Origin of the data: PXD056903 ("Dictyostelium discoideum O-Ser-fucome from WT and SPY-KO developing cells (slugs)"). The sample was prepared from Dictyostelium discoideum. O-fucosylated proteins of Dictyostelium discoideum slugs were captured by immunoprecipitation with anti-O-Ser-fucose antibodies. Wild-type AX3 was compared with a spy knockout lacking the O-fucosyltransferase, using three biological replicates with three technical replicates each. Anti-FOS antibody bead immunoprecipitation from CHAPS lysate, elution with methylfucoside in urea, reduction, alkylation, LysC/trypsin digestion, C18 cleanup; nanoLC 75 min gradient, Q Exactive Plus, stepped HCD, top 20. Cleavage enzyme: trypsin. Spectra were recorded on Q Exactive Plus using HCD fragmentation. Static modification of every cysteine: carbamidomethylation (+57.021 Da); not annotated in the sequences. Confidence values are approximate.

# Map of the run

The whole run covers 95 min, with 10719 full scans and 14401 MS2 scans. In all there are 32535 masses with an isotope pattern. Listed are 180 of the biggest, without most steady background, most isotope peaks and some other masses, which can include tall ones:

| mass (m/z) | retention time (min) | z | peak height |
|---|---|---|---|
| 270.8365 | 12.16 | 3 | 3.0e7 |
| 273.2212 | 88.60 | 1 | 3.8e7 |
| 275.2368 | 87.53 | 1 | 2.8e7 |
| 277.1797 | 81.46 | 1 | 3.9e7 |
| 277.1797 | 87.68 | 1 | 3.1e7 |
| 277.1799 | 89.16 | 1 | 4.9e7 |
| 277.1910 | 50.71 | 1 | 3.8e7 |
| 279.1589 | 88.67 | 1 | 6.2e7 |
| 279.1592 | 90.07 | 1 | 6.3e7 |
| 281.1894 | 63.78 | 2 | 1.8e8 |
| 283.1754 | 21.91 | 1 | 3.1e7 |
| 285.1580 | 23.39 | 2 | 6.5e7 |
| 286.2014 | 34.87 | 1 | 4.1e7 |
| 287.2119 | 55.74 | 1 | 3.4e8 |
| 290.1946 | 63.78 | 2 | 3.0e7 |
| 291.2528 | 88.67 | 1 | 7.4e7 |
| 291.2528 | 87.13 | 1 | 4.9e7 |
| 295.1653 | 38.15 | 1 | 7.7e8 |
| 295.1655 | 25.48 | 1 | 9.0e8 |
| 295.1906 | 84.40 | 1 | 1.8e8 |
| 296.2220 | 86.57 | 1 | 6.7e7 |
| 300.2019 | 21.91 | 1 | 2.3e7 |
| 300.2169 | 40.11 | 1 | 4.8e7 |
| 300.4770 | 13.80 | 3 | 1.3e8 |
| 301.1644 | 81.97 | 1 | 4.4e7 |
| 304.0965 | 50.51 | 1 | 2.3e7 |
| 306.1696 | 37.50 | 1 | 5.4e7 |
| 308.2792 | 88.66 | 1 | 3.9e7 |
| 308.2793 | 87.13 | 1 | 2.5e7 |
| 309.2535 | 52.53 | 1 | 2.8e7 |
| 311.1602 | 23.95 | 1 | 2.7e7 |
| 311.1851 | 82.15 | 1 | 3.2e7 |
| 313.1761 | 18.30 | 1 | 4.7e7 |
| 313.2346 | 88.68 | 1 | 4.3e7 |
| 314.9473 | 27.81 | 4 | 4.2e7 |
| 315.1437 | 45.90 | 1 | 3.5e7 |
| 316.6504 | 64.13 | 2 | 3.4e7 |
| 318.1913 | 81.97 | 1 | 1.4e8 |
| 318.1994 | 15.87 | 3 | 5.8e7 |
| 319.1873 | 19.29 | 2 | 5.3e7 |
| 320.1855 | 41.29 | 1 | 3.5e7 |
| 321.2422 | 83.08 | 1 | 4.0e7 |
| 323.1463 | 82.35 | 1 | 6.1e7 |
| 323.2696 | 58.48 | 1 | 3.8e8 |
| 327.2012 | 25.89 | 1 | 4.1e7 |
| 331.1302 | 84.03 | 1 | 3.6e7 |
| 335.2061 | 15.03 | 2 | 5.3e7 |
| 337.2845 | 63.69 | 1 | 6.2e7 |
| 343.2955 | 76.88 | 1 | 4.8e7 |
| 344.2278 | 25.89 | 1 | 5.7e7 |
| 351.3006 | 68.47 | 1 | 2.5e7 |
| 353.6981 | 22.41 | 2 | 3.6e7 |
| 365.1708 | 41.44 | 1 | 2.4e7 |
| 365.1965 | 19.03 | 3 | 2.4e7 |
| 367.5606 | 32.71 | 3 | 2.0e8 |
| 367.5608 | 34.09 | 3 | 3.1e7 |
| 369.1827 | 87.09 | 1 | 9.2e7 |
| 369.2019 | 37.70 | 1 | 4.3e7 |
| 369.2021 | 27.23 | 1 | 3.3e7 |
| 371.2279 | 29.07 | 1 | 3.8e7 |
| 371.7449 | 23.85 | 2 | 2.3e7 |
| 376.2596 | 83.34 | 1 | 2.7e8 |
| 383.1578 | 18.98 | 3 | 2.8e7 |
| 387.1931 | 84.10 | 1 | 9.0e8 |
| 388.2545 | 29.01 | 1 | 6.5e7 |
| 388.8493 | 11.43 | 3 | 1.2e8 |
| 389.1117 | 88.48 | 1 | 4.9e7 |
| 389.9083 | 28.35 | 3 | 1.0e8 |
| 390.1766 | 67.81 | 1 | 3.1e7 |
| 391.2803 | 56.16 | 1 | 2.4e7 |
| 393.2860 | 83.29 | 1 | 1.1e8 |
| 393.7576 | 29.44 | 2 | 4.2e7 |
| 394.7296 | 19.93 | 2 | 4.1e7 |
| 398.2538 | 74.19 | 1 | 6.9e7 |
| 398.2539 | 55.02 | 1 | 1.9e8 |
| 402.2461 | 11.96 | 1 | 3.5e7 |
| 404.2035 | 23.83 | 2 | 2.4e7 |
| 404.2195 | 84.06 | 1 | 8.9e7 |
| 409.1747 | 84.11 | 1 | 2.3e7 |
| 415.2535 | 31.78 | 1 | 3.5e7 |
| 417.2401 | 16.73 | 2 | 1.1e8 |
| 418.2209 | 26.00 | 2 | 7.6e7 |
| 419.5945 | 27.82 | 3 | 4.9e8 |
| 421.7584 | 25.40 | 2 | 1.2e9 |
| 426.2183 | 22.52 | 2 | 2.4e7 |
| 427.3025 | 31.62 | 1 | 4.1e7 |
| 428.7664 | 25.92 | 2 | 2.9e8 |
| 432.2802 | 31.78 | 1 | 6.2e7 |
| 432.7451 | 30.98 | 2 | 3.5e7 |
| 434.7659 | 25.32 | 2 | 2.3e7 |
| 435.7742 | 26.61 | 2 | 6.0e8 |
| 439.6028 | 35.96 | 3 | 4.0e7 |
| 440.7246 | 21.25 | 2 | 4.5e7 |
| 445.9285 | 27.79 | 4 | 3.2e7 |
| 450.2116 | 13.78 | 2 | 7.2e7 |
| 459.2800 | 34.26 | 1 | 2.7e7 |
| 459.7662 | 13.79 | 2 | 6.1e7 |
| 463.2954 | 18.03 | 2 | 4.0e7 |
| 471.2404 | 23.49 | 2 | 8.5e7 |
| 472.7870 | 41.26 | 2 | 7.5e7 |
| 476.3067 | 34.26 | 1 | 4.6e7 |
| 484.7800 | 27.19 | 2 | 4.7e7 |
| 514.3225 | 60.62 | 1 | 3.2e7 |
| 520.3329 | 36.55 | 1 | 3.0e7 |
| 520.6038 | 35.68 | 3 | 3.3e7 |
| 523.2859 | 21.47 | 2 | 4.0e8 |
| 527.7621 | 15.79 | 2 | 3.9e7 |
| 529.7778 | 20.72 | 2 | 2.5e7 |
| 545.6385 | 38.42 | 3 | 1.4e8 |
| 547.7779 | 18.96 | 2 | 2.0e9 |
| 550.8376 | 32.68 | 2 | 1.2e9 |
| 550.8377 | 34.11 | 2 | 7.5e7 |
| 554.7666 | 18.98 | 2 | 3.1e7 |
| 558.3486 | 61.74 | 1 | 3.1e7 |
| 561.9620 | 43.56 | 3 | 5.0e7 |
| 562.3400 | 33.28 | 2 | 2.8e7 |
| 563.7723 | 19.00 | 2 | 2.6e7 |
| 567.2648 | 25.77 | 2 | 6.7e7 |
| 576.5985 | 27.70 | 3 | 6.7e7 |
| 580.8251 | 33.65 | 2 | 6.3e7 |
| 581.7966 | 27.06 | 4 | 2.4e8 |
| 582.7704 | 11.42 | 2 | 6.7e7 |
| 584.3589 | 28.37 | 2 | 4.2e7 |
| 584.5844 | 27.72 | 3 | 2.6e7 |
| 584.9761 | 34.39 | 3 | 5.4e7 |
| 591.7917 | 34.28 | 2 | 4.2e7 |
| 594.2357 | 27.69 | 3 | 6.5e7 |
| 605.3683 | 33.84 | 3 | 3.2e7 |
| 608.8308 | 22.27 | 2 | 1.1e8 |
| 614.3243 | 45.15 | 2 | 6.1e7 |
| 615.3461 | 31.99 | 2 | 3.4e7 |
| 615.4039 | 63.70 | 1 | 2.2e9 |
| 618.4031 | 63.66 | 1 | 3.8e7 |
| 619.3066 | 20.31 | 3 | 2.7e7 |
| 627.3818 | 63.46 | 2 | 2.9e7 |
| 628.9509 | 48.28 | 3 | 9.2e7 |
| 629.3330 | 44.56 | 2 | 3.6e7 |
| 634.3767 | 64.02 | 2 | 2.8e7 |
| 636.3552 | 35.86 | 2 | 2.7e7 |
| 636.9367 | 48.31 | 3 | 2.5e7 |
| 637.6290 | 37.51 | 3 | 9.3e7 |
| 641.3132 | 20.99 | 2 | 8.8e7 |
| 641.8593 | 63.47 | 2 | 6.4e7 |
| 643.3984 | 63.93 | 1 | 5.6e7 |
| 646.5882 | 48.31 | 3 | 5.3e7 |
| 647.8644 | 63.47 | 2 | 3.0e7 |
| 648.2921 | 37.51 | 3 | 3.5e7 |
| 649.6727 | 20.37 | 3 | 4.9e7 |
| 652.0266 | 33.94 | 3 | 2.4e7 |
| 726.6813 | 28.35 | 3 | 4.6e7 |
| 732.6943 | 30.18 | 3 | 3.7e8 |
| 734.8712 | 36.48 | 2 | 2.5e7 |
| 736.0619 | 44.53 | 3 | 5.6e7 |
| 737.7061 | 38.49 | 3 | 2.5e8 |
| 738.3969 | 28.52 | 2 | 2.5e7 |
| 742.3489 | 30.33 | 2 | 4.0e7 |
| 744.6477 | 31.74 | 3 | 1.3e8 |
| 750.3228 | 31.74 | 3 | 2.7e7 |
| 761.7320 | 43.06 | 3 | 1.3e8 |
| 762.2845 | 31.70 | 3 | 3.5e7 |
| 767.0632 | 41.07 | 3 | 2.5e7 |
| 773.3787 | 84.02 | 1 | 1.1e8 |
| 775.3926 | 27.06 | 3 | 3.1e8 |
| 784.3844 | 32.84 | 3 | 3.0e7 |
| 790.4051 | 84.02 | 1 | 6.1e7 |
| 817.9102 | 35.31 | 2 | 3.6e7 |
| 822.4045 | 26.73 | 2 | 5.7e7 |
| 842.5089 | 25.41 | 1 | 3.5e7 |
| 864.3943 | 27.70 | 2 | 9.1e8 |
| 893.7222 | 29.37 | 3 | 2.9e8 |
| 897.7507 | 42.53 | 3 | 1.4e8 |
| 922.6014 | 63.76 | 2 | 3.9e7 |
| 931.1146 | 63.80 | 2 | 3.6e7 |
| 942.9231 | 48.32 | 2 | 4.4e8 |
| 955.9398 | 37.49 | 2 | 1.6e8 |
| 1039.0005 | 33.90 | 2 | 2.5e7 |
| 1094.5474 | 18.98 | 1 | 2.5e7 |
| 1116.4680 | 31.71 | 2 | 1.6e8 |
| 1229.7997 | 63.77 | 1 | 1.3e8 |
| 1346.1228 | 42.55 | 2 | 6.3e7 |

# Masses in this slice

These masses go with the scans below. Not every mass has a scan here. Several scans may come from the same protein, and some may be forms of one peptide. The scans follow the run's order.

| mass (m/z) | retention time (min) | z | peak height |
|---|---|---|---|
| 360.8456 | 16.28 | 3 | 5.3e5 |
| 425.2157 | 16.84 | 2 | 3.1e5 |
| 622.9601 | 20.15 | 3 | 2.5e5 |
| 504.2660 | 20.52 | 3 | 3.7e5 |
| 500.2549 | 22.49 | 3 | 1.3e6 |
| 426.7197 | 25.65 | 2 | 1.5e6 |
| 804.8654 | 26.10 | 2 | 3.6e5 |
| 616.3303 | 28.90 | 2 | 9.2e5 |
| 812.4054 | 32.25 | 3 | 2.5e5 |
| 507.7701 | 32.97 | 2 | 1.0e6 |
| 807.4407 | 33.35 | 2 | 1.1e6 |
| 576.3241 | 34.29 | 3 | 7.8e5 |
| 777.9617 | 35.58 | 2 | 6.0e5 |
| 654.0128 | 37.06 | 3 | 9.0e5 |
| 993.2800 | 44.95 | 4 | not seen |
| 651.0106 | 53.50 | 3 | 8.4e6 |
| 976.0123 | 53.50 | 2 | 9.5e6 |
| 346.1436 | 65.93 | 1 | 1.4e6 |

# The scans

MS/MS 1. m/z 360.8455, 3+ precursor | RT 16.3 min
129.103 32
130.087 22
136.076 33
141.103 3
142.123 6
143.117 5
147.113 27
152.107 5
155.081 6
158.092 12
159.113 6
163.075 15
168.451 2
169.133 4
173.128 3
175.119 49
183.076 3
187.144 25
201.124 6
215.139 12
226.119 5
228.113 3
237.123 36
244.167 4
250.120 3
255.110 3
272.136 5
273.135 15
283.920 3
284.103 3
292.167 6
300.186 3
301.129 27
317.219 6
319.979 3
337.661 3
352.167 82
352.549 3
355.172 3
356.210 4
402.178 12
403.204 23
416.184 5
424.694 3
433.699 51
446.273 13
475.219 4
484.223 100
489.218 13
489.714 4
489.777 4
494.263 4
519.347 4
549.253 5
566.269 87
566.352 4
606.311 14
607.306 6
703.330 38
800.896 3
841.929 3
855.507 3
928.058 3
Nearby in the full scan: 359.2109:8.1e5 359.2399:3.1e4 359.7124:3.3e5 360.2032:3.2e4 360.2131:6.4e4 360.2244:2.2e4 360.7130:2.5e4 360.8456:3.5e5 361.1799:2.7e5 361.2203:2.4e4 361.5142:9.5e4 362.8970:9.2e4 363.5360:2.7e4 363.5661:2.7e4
Putative peptide: LTYHYNNR (confidence 99%)
Source protein: Uncharacterized protein (DDB_G0272502, Q8T268)
Fragment ions: 175.119 -> y1, 403.204 -> y3, 566.269 -> y4, 703.330 -> y5, 352.167 -> y5 2+, 433.699 -> y6 2+, 484.223 -> y7 2+, 215.139 -> b2, 158.092 -> y1-NH3, 272.136 -> y2-NH3, 475.219 -> y7-H2O 2+, 187.144 -> a2, 355.172 -> precursor-NH3 3+, 273.135 -> int. YH-CO, 301.129 -> int. YH, 402.178 -> int. TYH, 136.076 -> Imm-Y

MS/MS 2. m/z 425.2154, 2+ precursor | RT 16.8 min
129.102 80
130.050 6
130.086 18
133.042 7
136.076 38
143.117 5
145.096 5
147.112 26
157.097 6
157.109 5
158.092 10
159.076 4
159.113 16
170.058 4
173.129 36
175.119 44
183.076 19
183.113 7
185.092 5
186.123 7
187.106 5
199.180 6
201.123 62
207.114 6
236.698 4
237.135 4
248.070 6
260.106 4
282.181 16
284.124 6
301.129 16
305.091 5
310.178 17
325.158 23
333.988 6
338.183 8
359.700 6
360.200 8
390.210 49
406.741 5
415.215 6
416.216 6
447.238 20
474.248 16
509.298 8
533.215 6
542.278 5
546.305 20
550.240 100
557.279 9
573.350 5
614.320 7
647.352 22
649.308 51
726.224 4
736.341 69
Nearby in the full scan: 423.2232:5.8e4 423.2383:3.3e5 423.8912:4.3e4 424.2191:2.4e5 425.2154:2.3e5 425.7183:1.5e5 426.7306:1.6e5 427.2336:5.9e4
Putative peptide: LSVCGSAR (confidence 95%)
Source protein: Expansin-like protein 8 (expl8, Q54C80)
Fragment ions: 175.119 -> y1, 390.210 -> y4, 550.240 -> y5, 649.308 -> y6, 325.158 -> y6 2+, 736.341 -> y7, 201.123 -> b2, 157.109 -> y1-H2O, 158.092 -> y1-NH3, 533.215 -> y5-NH3, 183.113 -> b2-H2O, 282.181 -> b3-H2O, 173.129 -> a2, 159.076 -> int. SA, 159.113 -> int. SV-CO, 187.106 -> int. SV, 260.106 -> int. VC, 305.091 -> int. CGS, 133.042 -> Imm-C(cam)

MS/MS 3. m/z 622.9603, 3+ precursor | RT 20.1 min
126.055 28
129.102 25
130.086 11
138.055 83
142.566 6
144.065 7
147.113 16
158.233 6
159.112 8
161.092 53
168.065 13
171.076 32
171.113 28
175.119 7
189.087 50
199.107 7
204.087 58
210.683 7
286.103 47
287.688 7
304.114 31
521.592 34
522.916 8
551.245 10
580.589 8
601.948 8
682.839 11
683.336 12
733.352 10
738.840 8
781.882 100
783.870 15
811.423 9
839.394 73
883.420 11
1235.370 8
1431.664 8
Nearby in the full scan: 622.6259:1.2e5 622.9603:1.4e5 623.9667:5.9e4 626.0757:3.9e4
Putative peptide: TSDPTSVDNTEKDDTIK picked at isotope +1 (confidence 90%)
Source protein: WAPL domain-containing protein (DDB_G0281709, Q54TJ5)
Fragment ions: 147.113 -> y1, 682.839 -> y12 2+, 733.352 -> y13 2+, 781.882 -> y14 2+, 521.592 -> y14 3+, 839.394 -> y15 2+, 189.087 -> b2, 304.114 -> b3, 129.102 -> y1-H2O, 130.086 -> y1-NH3, 171.076 -> b2-H2O, 286.103 -> b3-H2O, 161.092 -> a2, 171.113 -> int. PT-CO, 199.107 -> int. PT, 683.336 -> y12 2+ isotope

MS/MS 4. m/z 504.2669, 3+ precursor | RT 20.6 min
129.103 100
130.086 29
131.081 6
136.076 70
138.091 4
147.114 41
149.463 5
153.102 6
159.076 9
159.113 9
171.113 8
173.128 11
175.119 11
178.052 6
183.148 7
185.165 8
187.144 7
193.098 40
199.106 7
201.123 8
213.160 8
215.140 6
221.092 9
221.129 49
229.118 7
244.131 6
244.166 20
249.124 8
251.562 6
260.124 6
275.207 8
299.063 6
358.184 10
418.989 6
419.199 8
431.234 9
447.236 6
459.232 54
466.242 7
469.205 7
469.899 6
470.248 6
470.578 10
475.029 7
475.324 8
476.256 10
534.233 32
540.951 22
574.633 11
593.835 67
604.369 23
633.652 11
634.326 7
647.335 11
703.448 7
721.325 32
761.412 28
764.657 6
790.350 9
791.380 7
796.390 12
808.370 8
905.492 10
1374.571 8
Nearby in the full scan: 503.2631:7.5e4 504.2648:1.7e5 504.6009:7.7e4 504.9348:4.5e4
Putative peptide: RSNTFDSVESIKK (confidence 99%)
Source protein: WAPL domain-containing protein (DDB_G0281709, Q54TJ5)
Fragment ions: 147.114 -> y1, 275.207 -> y2, 475.324 -> y4, 604.369 -> y5, 703.448 -> y6, 905.492 -> y8, 634.326 -> y11 2+, 358.184 -> b3, 459.232 -> b4, 721.325 -> b6, 808.370 -> b7, 129.103 -> y1-H2O, 130.086 -> y1-NH3, 790.350 -> b7-H2O, 431.234 -> a4

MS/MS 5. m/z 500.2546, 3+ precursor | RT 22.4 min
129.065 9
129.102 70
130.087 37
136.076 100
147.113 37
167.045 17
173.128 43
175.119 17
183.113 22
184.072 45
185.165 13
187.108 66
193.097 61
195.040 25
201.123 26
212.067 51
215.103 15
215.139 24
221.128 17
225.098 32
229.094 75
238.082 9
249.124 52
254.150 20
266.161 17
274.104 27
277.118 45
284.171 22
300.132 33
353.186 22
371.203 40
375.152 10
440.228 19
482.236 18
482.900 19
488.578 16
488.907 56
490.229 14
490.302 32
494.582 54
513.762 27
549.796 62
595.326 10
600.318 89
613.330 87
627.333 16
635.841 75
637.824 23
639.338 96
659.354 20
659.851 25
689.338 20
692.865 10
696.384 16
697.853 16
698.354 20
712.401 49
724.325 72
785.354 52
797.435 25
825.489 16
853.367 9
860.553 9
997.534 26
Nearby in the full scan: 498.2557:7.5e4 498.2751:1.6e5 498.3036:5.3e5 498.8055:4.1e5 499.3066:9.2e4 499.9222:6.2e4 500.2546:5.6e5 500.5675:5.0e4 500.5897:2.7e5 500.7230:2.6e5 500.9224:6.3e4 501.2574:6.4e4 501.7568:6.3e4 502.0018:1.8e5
Putative peptide: NNATTGDIVLESHK (confidence 99%)
Source protein: Uncharacterized protein (DDB_G0272502, Q8T268)
Fragment ions: 147.113 -> y1, 284.171 -> y2, 371.203 -> y3, 613.330 -> y5, 712.401 -> y6, 825.489 -> y7, 997.534 -> y9, 549.796 -> y10 2+, 600.318 -> y11 2+, 635.841 -> y12 2+, 692.865 -> y13 2+, 229.094 -> b2, 300.132 -> b3, 129.102 -> y1-H2O, 130.087 -> y1-NH3, 266.161 -> y2-H2O, 482.236 -> y4-H2O, 595.326 -> y5-H2O, 627.333 -> y12-NH3 2+, 212.067 -> b2-NH3, 494.582 -> precursor-NH3 3+, 274.104 -> int. TGD, 375.152 -> int. TTGD

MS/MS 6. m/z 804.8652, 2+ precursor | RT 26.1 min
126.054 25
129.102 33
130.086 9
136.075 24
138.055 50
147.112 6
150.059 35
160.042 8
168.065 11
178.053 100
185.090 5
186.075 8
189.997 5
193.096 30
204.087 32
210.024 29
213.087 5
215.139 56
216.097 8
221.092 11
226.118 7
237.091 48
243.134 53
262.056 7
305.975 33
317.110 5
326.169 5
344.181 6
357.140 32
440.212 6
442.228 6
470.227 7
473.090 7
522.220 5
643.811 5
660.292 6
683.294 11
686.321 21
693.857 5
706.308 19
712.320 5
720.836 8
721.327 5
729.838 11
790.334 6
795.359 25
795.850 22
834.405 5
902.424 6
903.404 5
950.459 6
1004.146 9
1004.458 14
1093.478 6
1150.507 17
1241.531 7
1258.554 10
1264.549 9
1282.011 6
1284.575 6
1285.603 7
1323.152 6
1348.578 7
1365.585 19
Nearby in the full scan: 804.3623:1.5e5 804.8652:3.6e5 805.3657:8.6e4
Putative peptide: IETNGGSDKPSGDLSM picked at isotope +1 (confidence 99%)
Source protein: Uncharacterized protein (DDB_G0272502, Q8T268)
Fragment ions: 150.059 -> y1, 237.091 -> y2, 522.220 -> y5, 706.308 -> y7, 834.405 -> y8, 1093.478 -> y11, 1150.507 -> y12, 1264.549 -> y13, 1365.585 -> y14, 683.294 -> y14 2+, 243.134 -> b2, 344.181 -> b3, 902.424 -> b9, 1258.554 -> b13, 686.321 -> b14 2+, 729.838 -> b15 2+, 1348.578 -> y14-NH3, 326.169 -> b3-H2O, 440.212 -> b4-H2O, 1241.531 -> b13-NH3, 720.836 -> b15-H2O 2+, 721.327 -> b15-NH3 2+, 215.139 -> a2, 795.359 -> precursor-H2O 2+, 795.850 -> precursor-NH3 2+, 185.090 -> int. PS, 216.097 -> int. TN, 317.110 -> int. GGSD, 357.140 -> int. PSGD, 470.227 -> int. PSGDL

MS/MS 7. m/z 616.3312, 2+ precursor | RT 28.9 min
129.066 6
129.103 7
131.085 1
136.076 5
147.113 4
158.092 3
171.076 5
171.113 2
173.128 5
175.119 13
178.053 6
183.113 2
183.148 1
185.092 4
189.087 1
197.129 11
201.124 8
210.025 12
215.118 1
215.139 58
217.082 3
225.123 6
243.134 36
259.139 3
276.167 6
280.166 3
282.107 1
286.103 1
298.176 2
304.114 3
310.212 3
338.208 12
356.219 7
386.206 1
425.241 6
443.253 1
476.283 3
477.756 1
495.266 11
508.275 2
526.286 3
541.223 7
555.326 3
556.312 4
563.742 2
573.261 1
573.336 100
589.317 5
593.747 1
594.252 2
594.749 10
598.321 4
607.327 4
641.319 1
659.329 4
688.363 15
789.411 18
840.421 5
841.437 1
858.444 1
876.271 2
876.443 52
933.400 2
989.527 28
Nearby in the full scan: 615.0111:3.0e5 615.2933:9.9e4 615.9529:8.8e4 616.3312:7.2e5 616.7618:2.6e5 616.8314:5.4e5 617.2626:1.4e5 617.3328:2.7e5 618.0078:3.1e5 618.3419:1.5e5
Putative peptide: EIISTDPSITR (confidence 99%)
Source protein: WAPL domain-containing protein (DDB_G0281709, Q54TJ5)
Fragment ions: 175.119 -> y1, 276.167 -> y2, 476.283 -> y4, 573.336 -> y5, 688.363 -> y6, 789.411 -> y7, 876.443 -> y8, 989.527 -> y9, 495.266 -> y9 2+, 243.134 -> b2, 356.219 -> b3, 443.253 -> b4, 659.329 -> b6, 158.092 -> y1-NH3, 259.139 -> y2-NH3, 555.326 -> y5-H2O, 556.312 -> y5-NH3, 386.206 -> y7-H2O 2+, 225.123 -> b2-H2O, 338.208 -> b3-H2O, 425.241 -> b4-H2O, 526.286 -> b5-H2O, 641.319 -> b6-H2O, 215.139 -> a2, 607.327 -> precursor-H2O 2+, 171.076 -> int. ST-H2O, 173.128 -> int. IS-CO, 183.113 -> int. IS-H2O, 185.092 -> int. PS, 189.087 -> int. ST, 201.124 -> int. IS, 217.082 -> int. TD, 280.166 -> int. PSI-H2O, 286.103 -> int. STD-H2O, 298.176 -> int. PSI, 304.114 -> int. STD

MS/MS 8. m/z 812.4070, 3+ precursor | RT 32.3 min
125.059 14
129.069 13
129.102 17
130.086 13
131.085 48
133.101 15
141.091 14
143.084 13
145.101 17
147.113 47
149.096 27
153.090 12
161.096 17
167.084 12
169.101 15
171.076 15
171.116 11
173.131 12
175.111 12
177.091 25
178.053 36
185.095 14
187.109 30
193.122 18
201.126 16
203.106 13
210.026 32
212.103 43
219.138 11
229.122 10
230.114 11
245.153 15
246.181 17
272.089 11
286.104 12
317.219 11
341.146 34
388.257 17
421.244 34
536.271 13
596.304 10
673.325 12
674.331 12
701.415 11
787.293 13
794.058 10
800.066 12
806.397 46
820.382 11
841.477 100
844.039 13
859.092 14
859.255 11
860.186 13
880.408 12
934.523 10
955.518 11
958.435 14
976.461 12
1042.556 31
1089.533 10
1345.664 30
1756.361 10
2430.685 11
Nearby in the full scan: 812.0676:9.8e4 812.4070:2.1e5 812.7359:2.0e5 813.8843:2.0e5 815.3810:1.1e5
Putative peptide: VSTQTTEQTISTDSNPNELAAVK picked at isotope +1 (confidence 90%)
Source protein: WAPL domain-containing protein (DDB_G0281709, Q54TJ5)
Fragment ions: 147.113 -> y1, 246.181 -> y2, 317.219 -> y3, 388.257 -> y4, 841.477 -> y8, 421.244 -> y8 2+, 955.518 -> y9, 1042.556 -> y10, 1345.664 -> y13, 187.109 -> b2, 976.461 -> b9, 1089.533 -> b10, 129.102 -> y1-H2O, 130.086 -> y1-NH3, 169.101 -> b2-H2O, 806.397 -> precursor-NH3 3+, 341.146 -> int. PNE, 596.304 -> int. PNELAA

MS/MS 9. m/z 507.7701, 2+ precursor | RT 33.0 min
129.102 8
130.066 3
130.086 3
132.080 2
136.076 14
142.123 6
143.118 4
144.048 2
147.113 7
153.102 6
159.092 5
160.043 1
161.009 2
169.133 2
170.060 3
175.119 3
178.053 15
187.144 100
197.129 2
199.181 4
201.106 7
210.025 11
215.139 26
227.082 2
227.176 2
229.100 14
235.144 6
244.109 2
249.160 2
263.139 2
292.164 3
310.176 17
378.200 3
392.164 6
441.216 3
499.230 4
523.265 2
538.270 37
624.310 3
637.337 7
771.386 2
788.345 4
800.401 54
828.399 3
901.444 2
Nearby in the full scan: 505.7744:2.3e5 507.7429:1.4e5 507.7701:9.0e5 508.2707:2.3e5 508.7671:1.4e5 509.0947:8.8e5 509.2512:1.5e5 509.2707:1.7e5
Putative peptide: TIYVPMYK (confidence 99%)
Source protein: Uncharacterized protein (DDB_G0272502, Q8T268)
Fragment ions: 147.113 -> y1, 310.176 -> y2, 441.216 -> y3, 538.270 -> y4, 637.337 -> y5, 800.401 -> y6, 215.139 -> b2, 378.200 -> b3, 129.102 -> y1-H2O, 130.086 -> y1-NH3, 292.164 -> y2-H2O, 197.129 -> b2-H2O, 187.144 -> a2, 201.106 -> int. PM-CO, 229.100 -> int. PM, 235.144 -> int. YV-CO, 263.139 -> int. YV, 392.164 -> int. PMY, 136.076 -> Imm-Y

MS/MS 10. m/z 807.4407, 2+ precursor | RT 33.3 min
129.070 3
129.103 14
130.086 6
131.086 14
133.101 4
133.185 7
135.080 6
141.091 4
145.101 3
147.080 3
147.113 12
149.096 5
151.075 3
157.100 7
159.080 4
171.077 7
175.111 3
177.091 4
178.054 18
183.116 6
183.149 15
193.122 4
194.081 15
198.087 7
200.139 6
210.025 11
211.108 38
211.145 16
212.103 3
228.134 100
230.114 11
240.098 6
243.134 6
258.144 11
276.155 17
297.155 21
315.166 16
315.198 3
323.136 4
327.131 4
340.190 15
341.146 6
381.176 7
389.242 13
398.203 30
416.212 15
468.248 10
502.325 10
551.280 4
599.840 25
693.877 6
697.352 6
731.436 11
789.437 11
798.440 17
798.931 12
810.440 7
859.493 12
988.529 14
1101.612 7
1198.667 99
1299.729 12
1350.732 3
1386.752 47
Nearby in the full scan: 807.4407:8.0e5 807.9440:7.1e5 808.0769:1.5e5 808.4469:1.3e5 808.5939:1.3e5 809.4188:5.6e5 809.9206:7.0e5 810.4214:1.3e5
Putative peptide: VQSTPLEQTQLLEK (confidence 99%)
Source protein: WAPL domain-containing protein (DDB_G0281709, Q54TJ5)
Fragment ions: 147.113 -> y1, 276.155 -> y2, 389.242 -> y3, 502.325 -> y4, 731.436 -> y6, 859.493 -> y7, 988.529 -> y8, 1101.612 -> y9, 1198.667 -> y10, 599.840 -> y10 2+, 1299.729 -> y11, 1386.752 -> y12, 693.877 -> y12 2+, 228.134 -> b2, 315.166 -> b3, 416.212 -> b4, 129.103 -> y1-H2O, 130.086 -> y1-NH3, 258.144 -> y2-H2O, 211.108 -> b2-NH3, 297.155 -> b3-H2O, 398.203 -> b4-H2O, 200.139 -> a2, 798.440 -> precursor-H2O 2+, 798.931 -> precursor-NH3 2+, 183.149 -> int. PL-CO, 211.145 -> int. PL, 212.103 -> int. QT-H2O, 230.114 -> int. QT, 243.134 -> int. LE, 468.248 -> int. PLEQ, 697.352 -> int. PLEQTQ

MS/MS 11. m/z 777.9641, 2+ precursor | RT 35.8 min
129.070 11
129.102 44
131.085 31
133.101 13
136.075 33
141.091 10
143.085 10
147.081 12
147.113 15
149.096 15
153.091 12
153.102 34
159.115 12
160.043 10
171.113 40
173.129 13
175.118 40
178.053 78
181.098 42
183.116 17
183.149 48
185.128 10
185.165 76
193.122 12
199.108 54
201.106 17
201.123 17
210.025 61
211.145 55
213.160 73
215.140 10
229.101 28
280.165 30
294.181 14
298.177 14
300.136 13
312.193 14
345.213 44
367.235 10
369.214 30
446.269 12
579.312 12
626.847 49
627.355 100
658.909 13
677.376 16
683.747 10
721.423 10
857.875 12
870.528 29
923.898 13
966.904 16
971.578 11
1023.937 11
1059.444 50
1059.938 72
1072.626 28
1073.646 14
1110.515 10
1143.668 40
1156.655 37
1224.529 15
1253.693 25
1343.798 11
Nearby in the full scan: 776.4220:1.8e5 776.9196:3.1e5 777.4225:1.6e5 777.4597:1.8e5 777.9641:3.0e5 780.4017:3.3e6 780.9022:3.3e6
Putative peptide: IPTVATTPIITTPTK picked at isotope +1 (confidence 99%)
Source protein: WAPL domain-containing protein (DDB_G0281709, Q54TJ5)
Fragment ions: 147.113 -> y1, 345.213 -> y3, 446.269 -> y4, 870.528 -> y8, 971.578 -> y9, 1072.626 -> y10, 1143.668 -> y11, 1343.798 -> y13, 211.145 -> b2, 312.193 -> b3, 129.102 -> y1-H2O, 294.181 -> b3-H2O, 183.149 -> a2

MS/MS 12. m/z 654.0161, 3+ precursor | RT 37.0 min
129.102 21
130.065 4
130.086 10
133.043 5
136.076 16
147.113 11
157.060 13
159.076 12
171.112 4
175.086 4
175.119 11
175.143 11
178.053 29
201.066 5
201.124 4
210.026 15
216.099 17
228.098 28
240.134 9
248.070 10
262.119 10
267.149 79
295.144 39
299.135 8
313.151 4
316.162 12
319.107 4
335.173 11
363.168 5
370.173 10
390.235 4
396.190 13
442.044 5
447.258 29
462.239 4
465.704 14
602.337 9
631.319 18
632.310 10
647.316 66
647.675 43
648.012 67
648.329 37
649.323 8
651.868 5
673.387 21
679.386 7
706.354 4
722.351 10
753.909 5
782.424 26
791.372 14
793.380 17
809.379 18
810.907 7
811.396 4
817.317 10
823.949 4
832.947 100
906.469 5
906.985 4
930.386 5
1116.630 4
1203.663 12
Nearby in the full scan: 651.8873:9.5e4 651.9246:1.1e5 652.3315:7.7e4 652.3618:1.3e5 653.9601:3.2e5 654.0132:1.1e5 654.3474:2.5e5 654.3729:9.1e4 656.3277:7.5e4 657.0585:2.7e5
Putative peptide: FFTGGFVSSVEKPTNTLK picked at isotope +1 (confidence 99%)
Source protein: Uncharacterized protein (DDB_G0272502, Q8T268)
Fragment ions: 147.113 -> y1, 673.387 -> y6, 1116.630 -> y10, 1203.663 -> y11, 602.337 -> y11 2+, 651.868 -> y12 2+, 753.909 -> y14 2+, 782.424 -> y15 2+, 832.947 -> y16 2+, 906.469 -> y17 2+, 295.144 -> b2, 396.190 -> b3, 129.102 -> y1-H2O, 130.086 -> y1-NH3, 823.949 -> y16-H2O 2+, 791.372 -> b15-NH3 2+, 267.149 -> a2, 647.675 -> precursor-H2O 3+, 648.012 -> precursor-NH3 3+, 159.076 -> int. TG, 216.099 -> int. TN, 262.119 -> int. GGF, 313.151 -> int. PTN, 363.168 -> int. FTGG

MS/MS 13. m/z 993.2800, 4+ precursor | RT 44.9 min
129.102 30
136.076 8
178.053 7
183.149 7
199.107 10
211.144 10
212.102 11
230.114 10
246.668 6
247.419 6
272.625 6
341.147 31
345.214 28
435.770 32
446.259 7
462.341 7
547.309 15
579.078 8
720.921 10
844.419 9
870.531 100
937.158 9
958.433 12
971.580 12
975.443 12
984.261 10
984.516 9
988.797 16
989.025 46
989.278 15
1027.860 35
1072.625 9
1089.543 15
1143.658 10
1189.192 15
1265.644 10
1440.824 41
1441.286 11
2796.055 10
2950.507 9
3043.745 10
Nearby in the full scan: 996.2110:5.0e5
Putative peptide: VSTQTTEQTISTDSNPNELAAVKIPTVATTPIITTPTK picked at isotope +1 (confidence 35%) or VSTQTTEQTISTDSNPN(deam)ELAAVKIPTVATTPIITTPTK (confidence 20%)
The extra dalton could be deamidation or an isotope peak.
Source protein: WAPL domain-containing protein (DDB_G0281709, Q54TJ5), if the peptide is right
Fragment ions for the leading candidate: 345.214 -> y3, 446.259 -> y4, 547.309 -> y5, 870.531 -> y8, 435.770 -> y8 2+, 971.580 -> y9, 1072.625 -> y10, 1143.658 -> y11, 1440.824 -> y14, 720.921 -> y14 2+, 1089.543 -> b10, 129.102 -> y1-H2O, 183.149 -> int. IP-CO, 199.107 -> int. PT, 211.144 -> int. IP, 212.102 -> int. NP, 230.114 -> int. TQ, 341.147 -> int. PNE

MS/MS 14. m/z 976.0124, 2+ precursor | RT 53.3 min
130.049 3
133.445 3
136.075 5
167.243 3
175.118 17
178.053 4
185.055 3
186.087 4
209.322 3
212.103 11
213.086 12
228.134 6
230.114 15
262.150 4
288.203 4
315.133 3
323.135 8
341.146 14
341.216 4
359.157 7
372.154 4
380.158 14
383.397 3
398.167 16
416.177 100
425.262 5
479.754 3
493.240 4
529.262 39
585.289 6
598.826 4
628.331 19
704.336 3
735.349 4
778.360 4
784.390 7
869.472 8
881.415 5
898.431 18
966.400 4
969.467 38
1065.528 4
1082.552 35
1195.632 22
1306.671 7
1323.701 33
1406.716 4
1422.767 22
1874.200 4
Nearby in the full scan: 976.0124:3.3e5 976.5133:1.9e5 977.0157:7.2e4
Putative peptide: (ac)-STQGLVQLLANAQCHLR (confidence 99%)
Source protein: Discoidin-1 subunit A (dscA-1, P02886)
Fragment ions: 175.118 -> y1, 288.203 -> y2, 425.262 -> y3, 585.289 -> y4, 784.390 -> y6, 898.431 -> y7, 969.467 -> y8, 1082.552 -> y9, 1195.632 -> y10, 1323.701 -> y11, 1422.767 -> y12, 130.049 -> b1, 359.157 -> b3, 416.177 -> b4, 529.262 -> b5, 628.331 -> b6, 869.472 -> b8, 1065.528 -> y9-NH3, 1306.671 -> y11-NH3, 213.086 -> b2-H2O, 341.146 -> b3-H2O, 398.167 -> b4-H2O, 186.087 -> int. QG, 212.103 -> int. TQ-H2O, 228.134 -> int. VQ, 230.114 -> int. TQ, 341.216 -> int. LVQ

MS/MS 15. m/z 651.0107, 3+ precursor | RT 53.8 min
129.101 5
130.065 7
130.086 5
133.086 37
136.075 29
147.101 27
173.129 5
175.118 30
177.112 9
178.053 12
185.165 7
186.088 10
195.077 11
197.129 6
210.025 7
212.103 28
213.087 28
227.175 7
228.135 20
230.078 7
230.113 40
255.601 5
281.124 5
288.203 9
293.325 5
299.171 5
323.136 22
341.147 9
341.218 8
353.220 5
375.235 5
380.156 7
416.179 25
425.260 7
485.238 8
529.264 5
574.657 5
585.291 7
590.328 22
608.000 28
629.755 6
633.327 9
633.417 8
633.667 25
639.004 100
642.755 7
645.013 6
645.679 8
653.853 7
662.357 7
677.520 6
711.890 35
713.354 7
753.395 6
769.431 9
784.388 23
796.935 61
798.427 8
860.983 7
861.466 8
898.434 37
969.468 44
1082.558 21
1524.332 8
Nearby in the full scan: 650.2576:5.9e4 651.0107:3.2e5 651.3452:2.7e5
The same neutral mass as scan 14, in a different charge state. Shared peaks include scan 14's y1, y2, y3, y4, y6, y7, y8 and y9.
Putative peptide: (ac)-STQGLVQLLANAQCHLR (confidence 99%)
Source protein: Discoidin-1 subunit A (dscA-1, P02886)
Fragment ions: 175.118 -> y1, 288.203 -> y2, 425.260 -> y3, 585.291 -> y4, 713.354 -> y5, 784.388 -> y6, 898.434 -> y7, 969.468 -> y8, 485.238 -> y8 2+, 1082.558 -> y9, 662.357 -> y11 2+, 711.890 -> y12 2+, 796.935 -> y14 2+, 860.983 -> y15 2+, 608.000 -> y16 3+, 416.179 -> b4, 529.264 -> b5, 213.087 -> b2-H2O, 341.147 -> b3-H2O, 645.013 -> precursor-H2O 3+, 299.171 -> int. QGL, 341.218 -> int. LVQ

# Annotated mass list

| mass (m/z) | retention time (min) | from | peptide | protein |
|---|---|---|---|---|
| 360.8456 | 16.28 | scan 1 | LTYHYNNR | Uncharacterized protein (Q8T268) |
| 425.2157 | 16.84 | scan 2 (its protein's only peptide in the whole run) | LSVCGSAR | expl8 (rests on one peptide) |
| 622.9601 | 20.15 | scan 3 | TSDPTSVDNTEKDDTIK picked at isotope +1 | WAPL domain-containing protein (Q54TJ5) |
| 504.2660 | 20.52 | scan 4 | RSNTFDSVESIKK | WAPL domain-containing protein (Q54TJ5) |
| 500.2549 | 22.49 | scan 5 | NNATTGDIVLESHK | Uncharacterized protein (Q8T268) |
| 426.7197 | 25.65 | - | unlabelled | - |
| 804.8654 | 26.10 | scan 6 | IETNGGSDKPSGDLSM picked at isotope +1 | Uncharacterized protein (Q8T268) |
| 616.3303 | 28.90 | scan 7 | EIISTDPSITR | WAPL domain-containing protein (Q54TJ5) |
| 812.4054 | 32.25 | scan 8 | VSTQTTEQTISTDSNPNELAAVK picked at isotope +1 | WAPL domain-containing protein (Q54TJ5) |
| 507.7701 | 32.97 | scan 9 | TIYVPMYK | Uncharacterized protein (Q8T268) |
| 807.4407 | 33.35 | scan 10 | VQSTPLEQTQLLEK | WAPL domain-containing protein (Q54TJ5) |
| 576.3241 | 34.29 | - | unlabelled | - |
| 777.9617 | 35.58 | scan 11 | IPTVATTPIITTPTK picked at isotope +1 | WAPL domain-containing protein (Q54TJ5) |
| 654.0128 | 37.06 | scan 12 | FFTGGFVSSVEKPTNTLK picked at isotope +1 | Uncharacterized protein (Q8T268) |
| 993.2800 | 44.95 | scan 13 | VSTQTTEQTISTDSNPNELAAVKIPTVATTPIITTPTK picked at isotope +1 (only a guess) | WAPL domain-containing protein (Q54TJ5), if the peptide is right |
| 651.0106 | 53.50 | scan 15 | (ac)-STQGLVQLLANAQCHLR | dscA-1 |
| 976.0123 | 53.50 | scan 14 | (ac)-STQGLVQLLANAQCHLR | dscA-1 |
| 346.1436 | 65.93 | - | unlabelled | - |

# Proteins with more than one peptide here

- Scans 1, 5, 6, 9 and 12: 5 peptides of Uncharacterized protein (DDB_G0272502, Q8T268). These scans cover residues 931-946, 977-994, 1055-1068 and 1111-1126 of its 1126 residues.
- Scans 3, 4, 7, 8, 10 and 11: 6 peptides of WAPL domain-containing protein (DDB_G0281709, Q54TJ5). These scans cover residues 52-68, 111-162, 493-503 and 622-634 of its 1267 residues. Scan 13 may belong here too.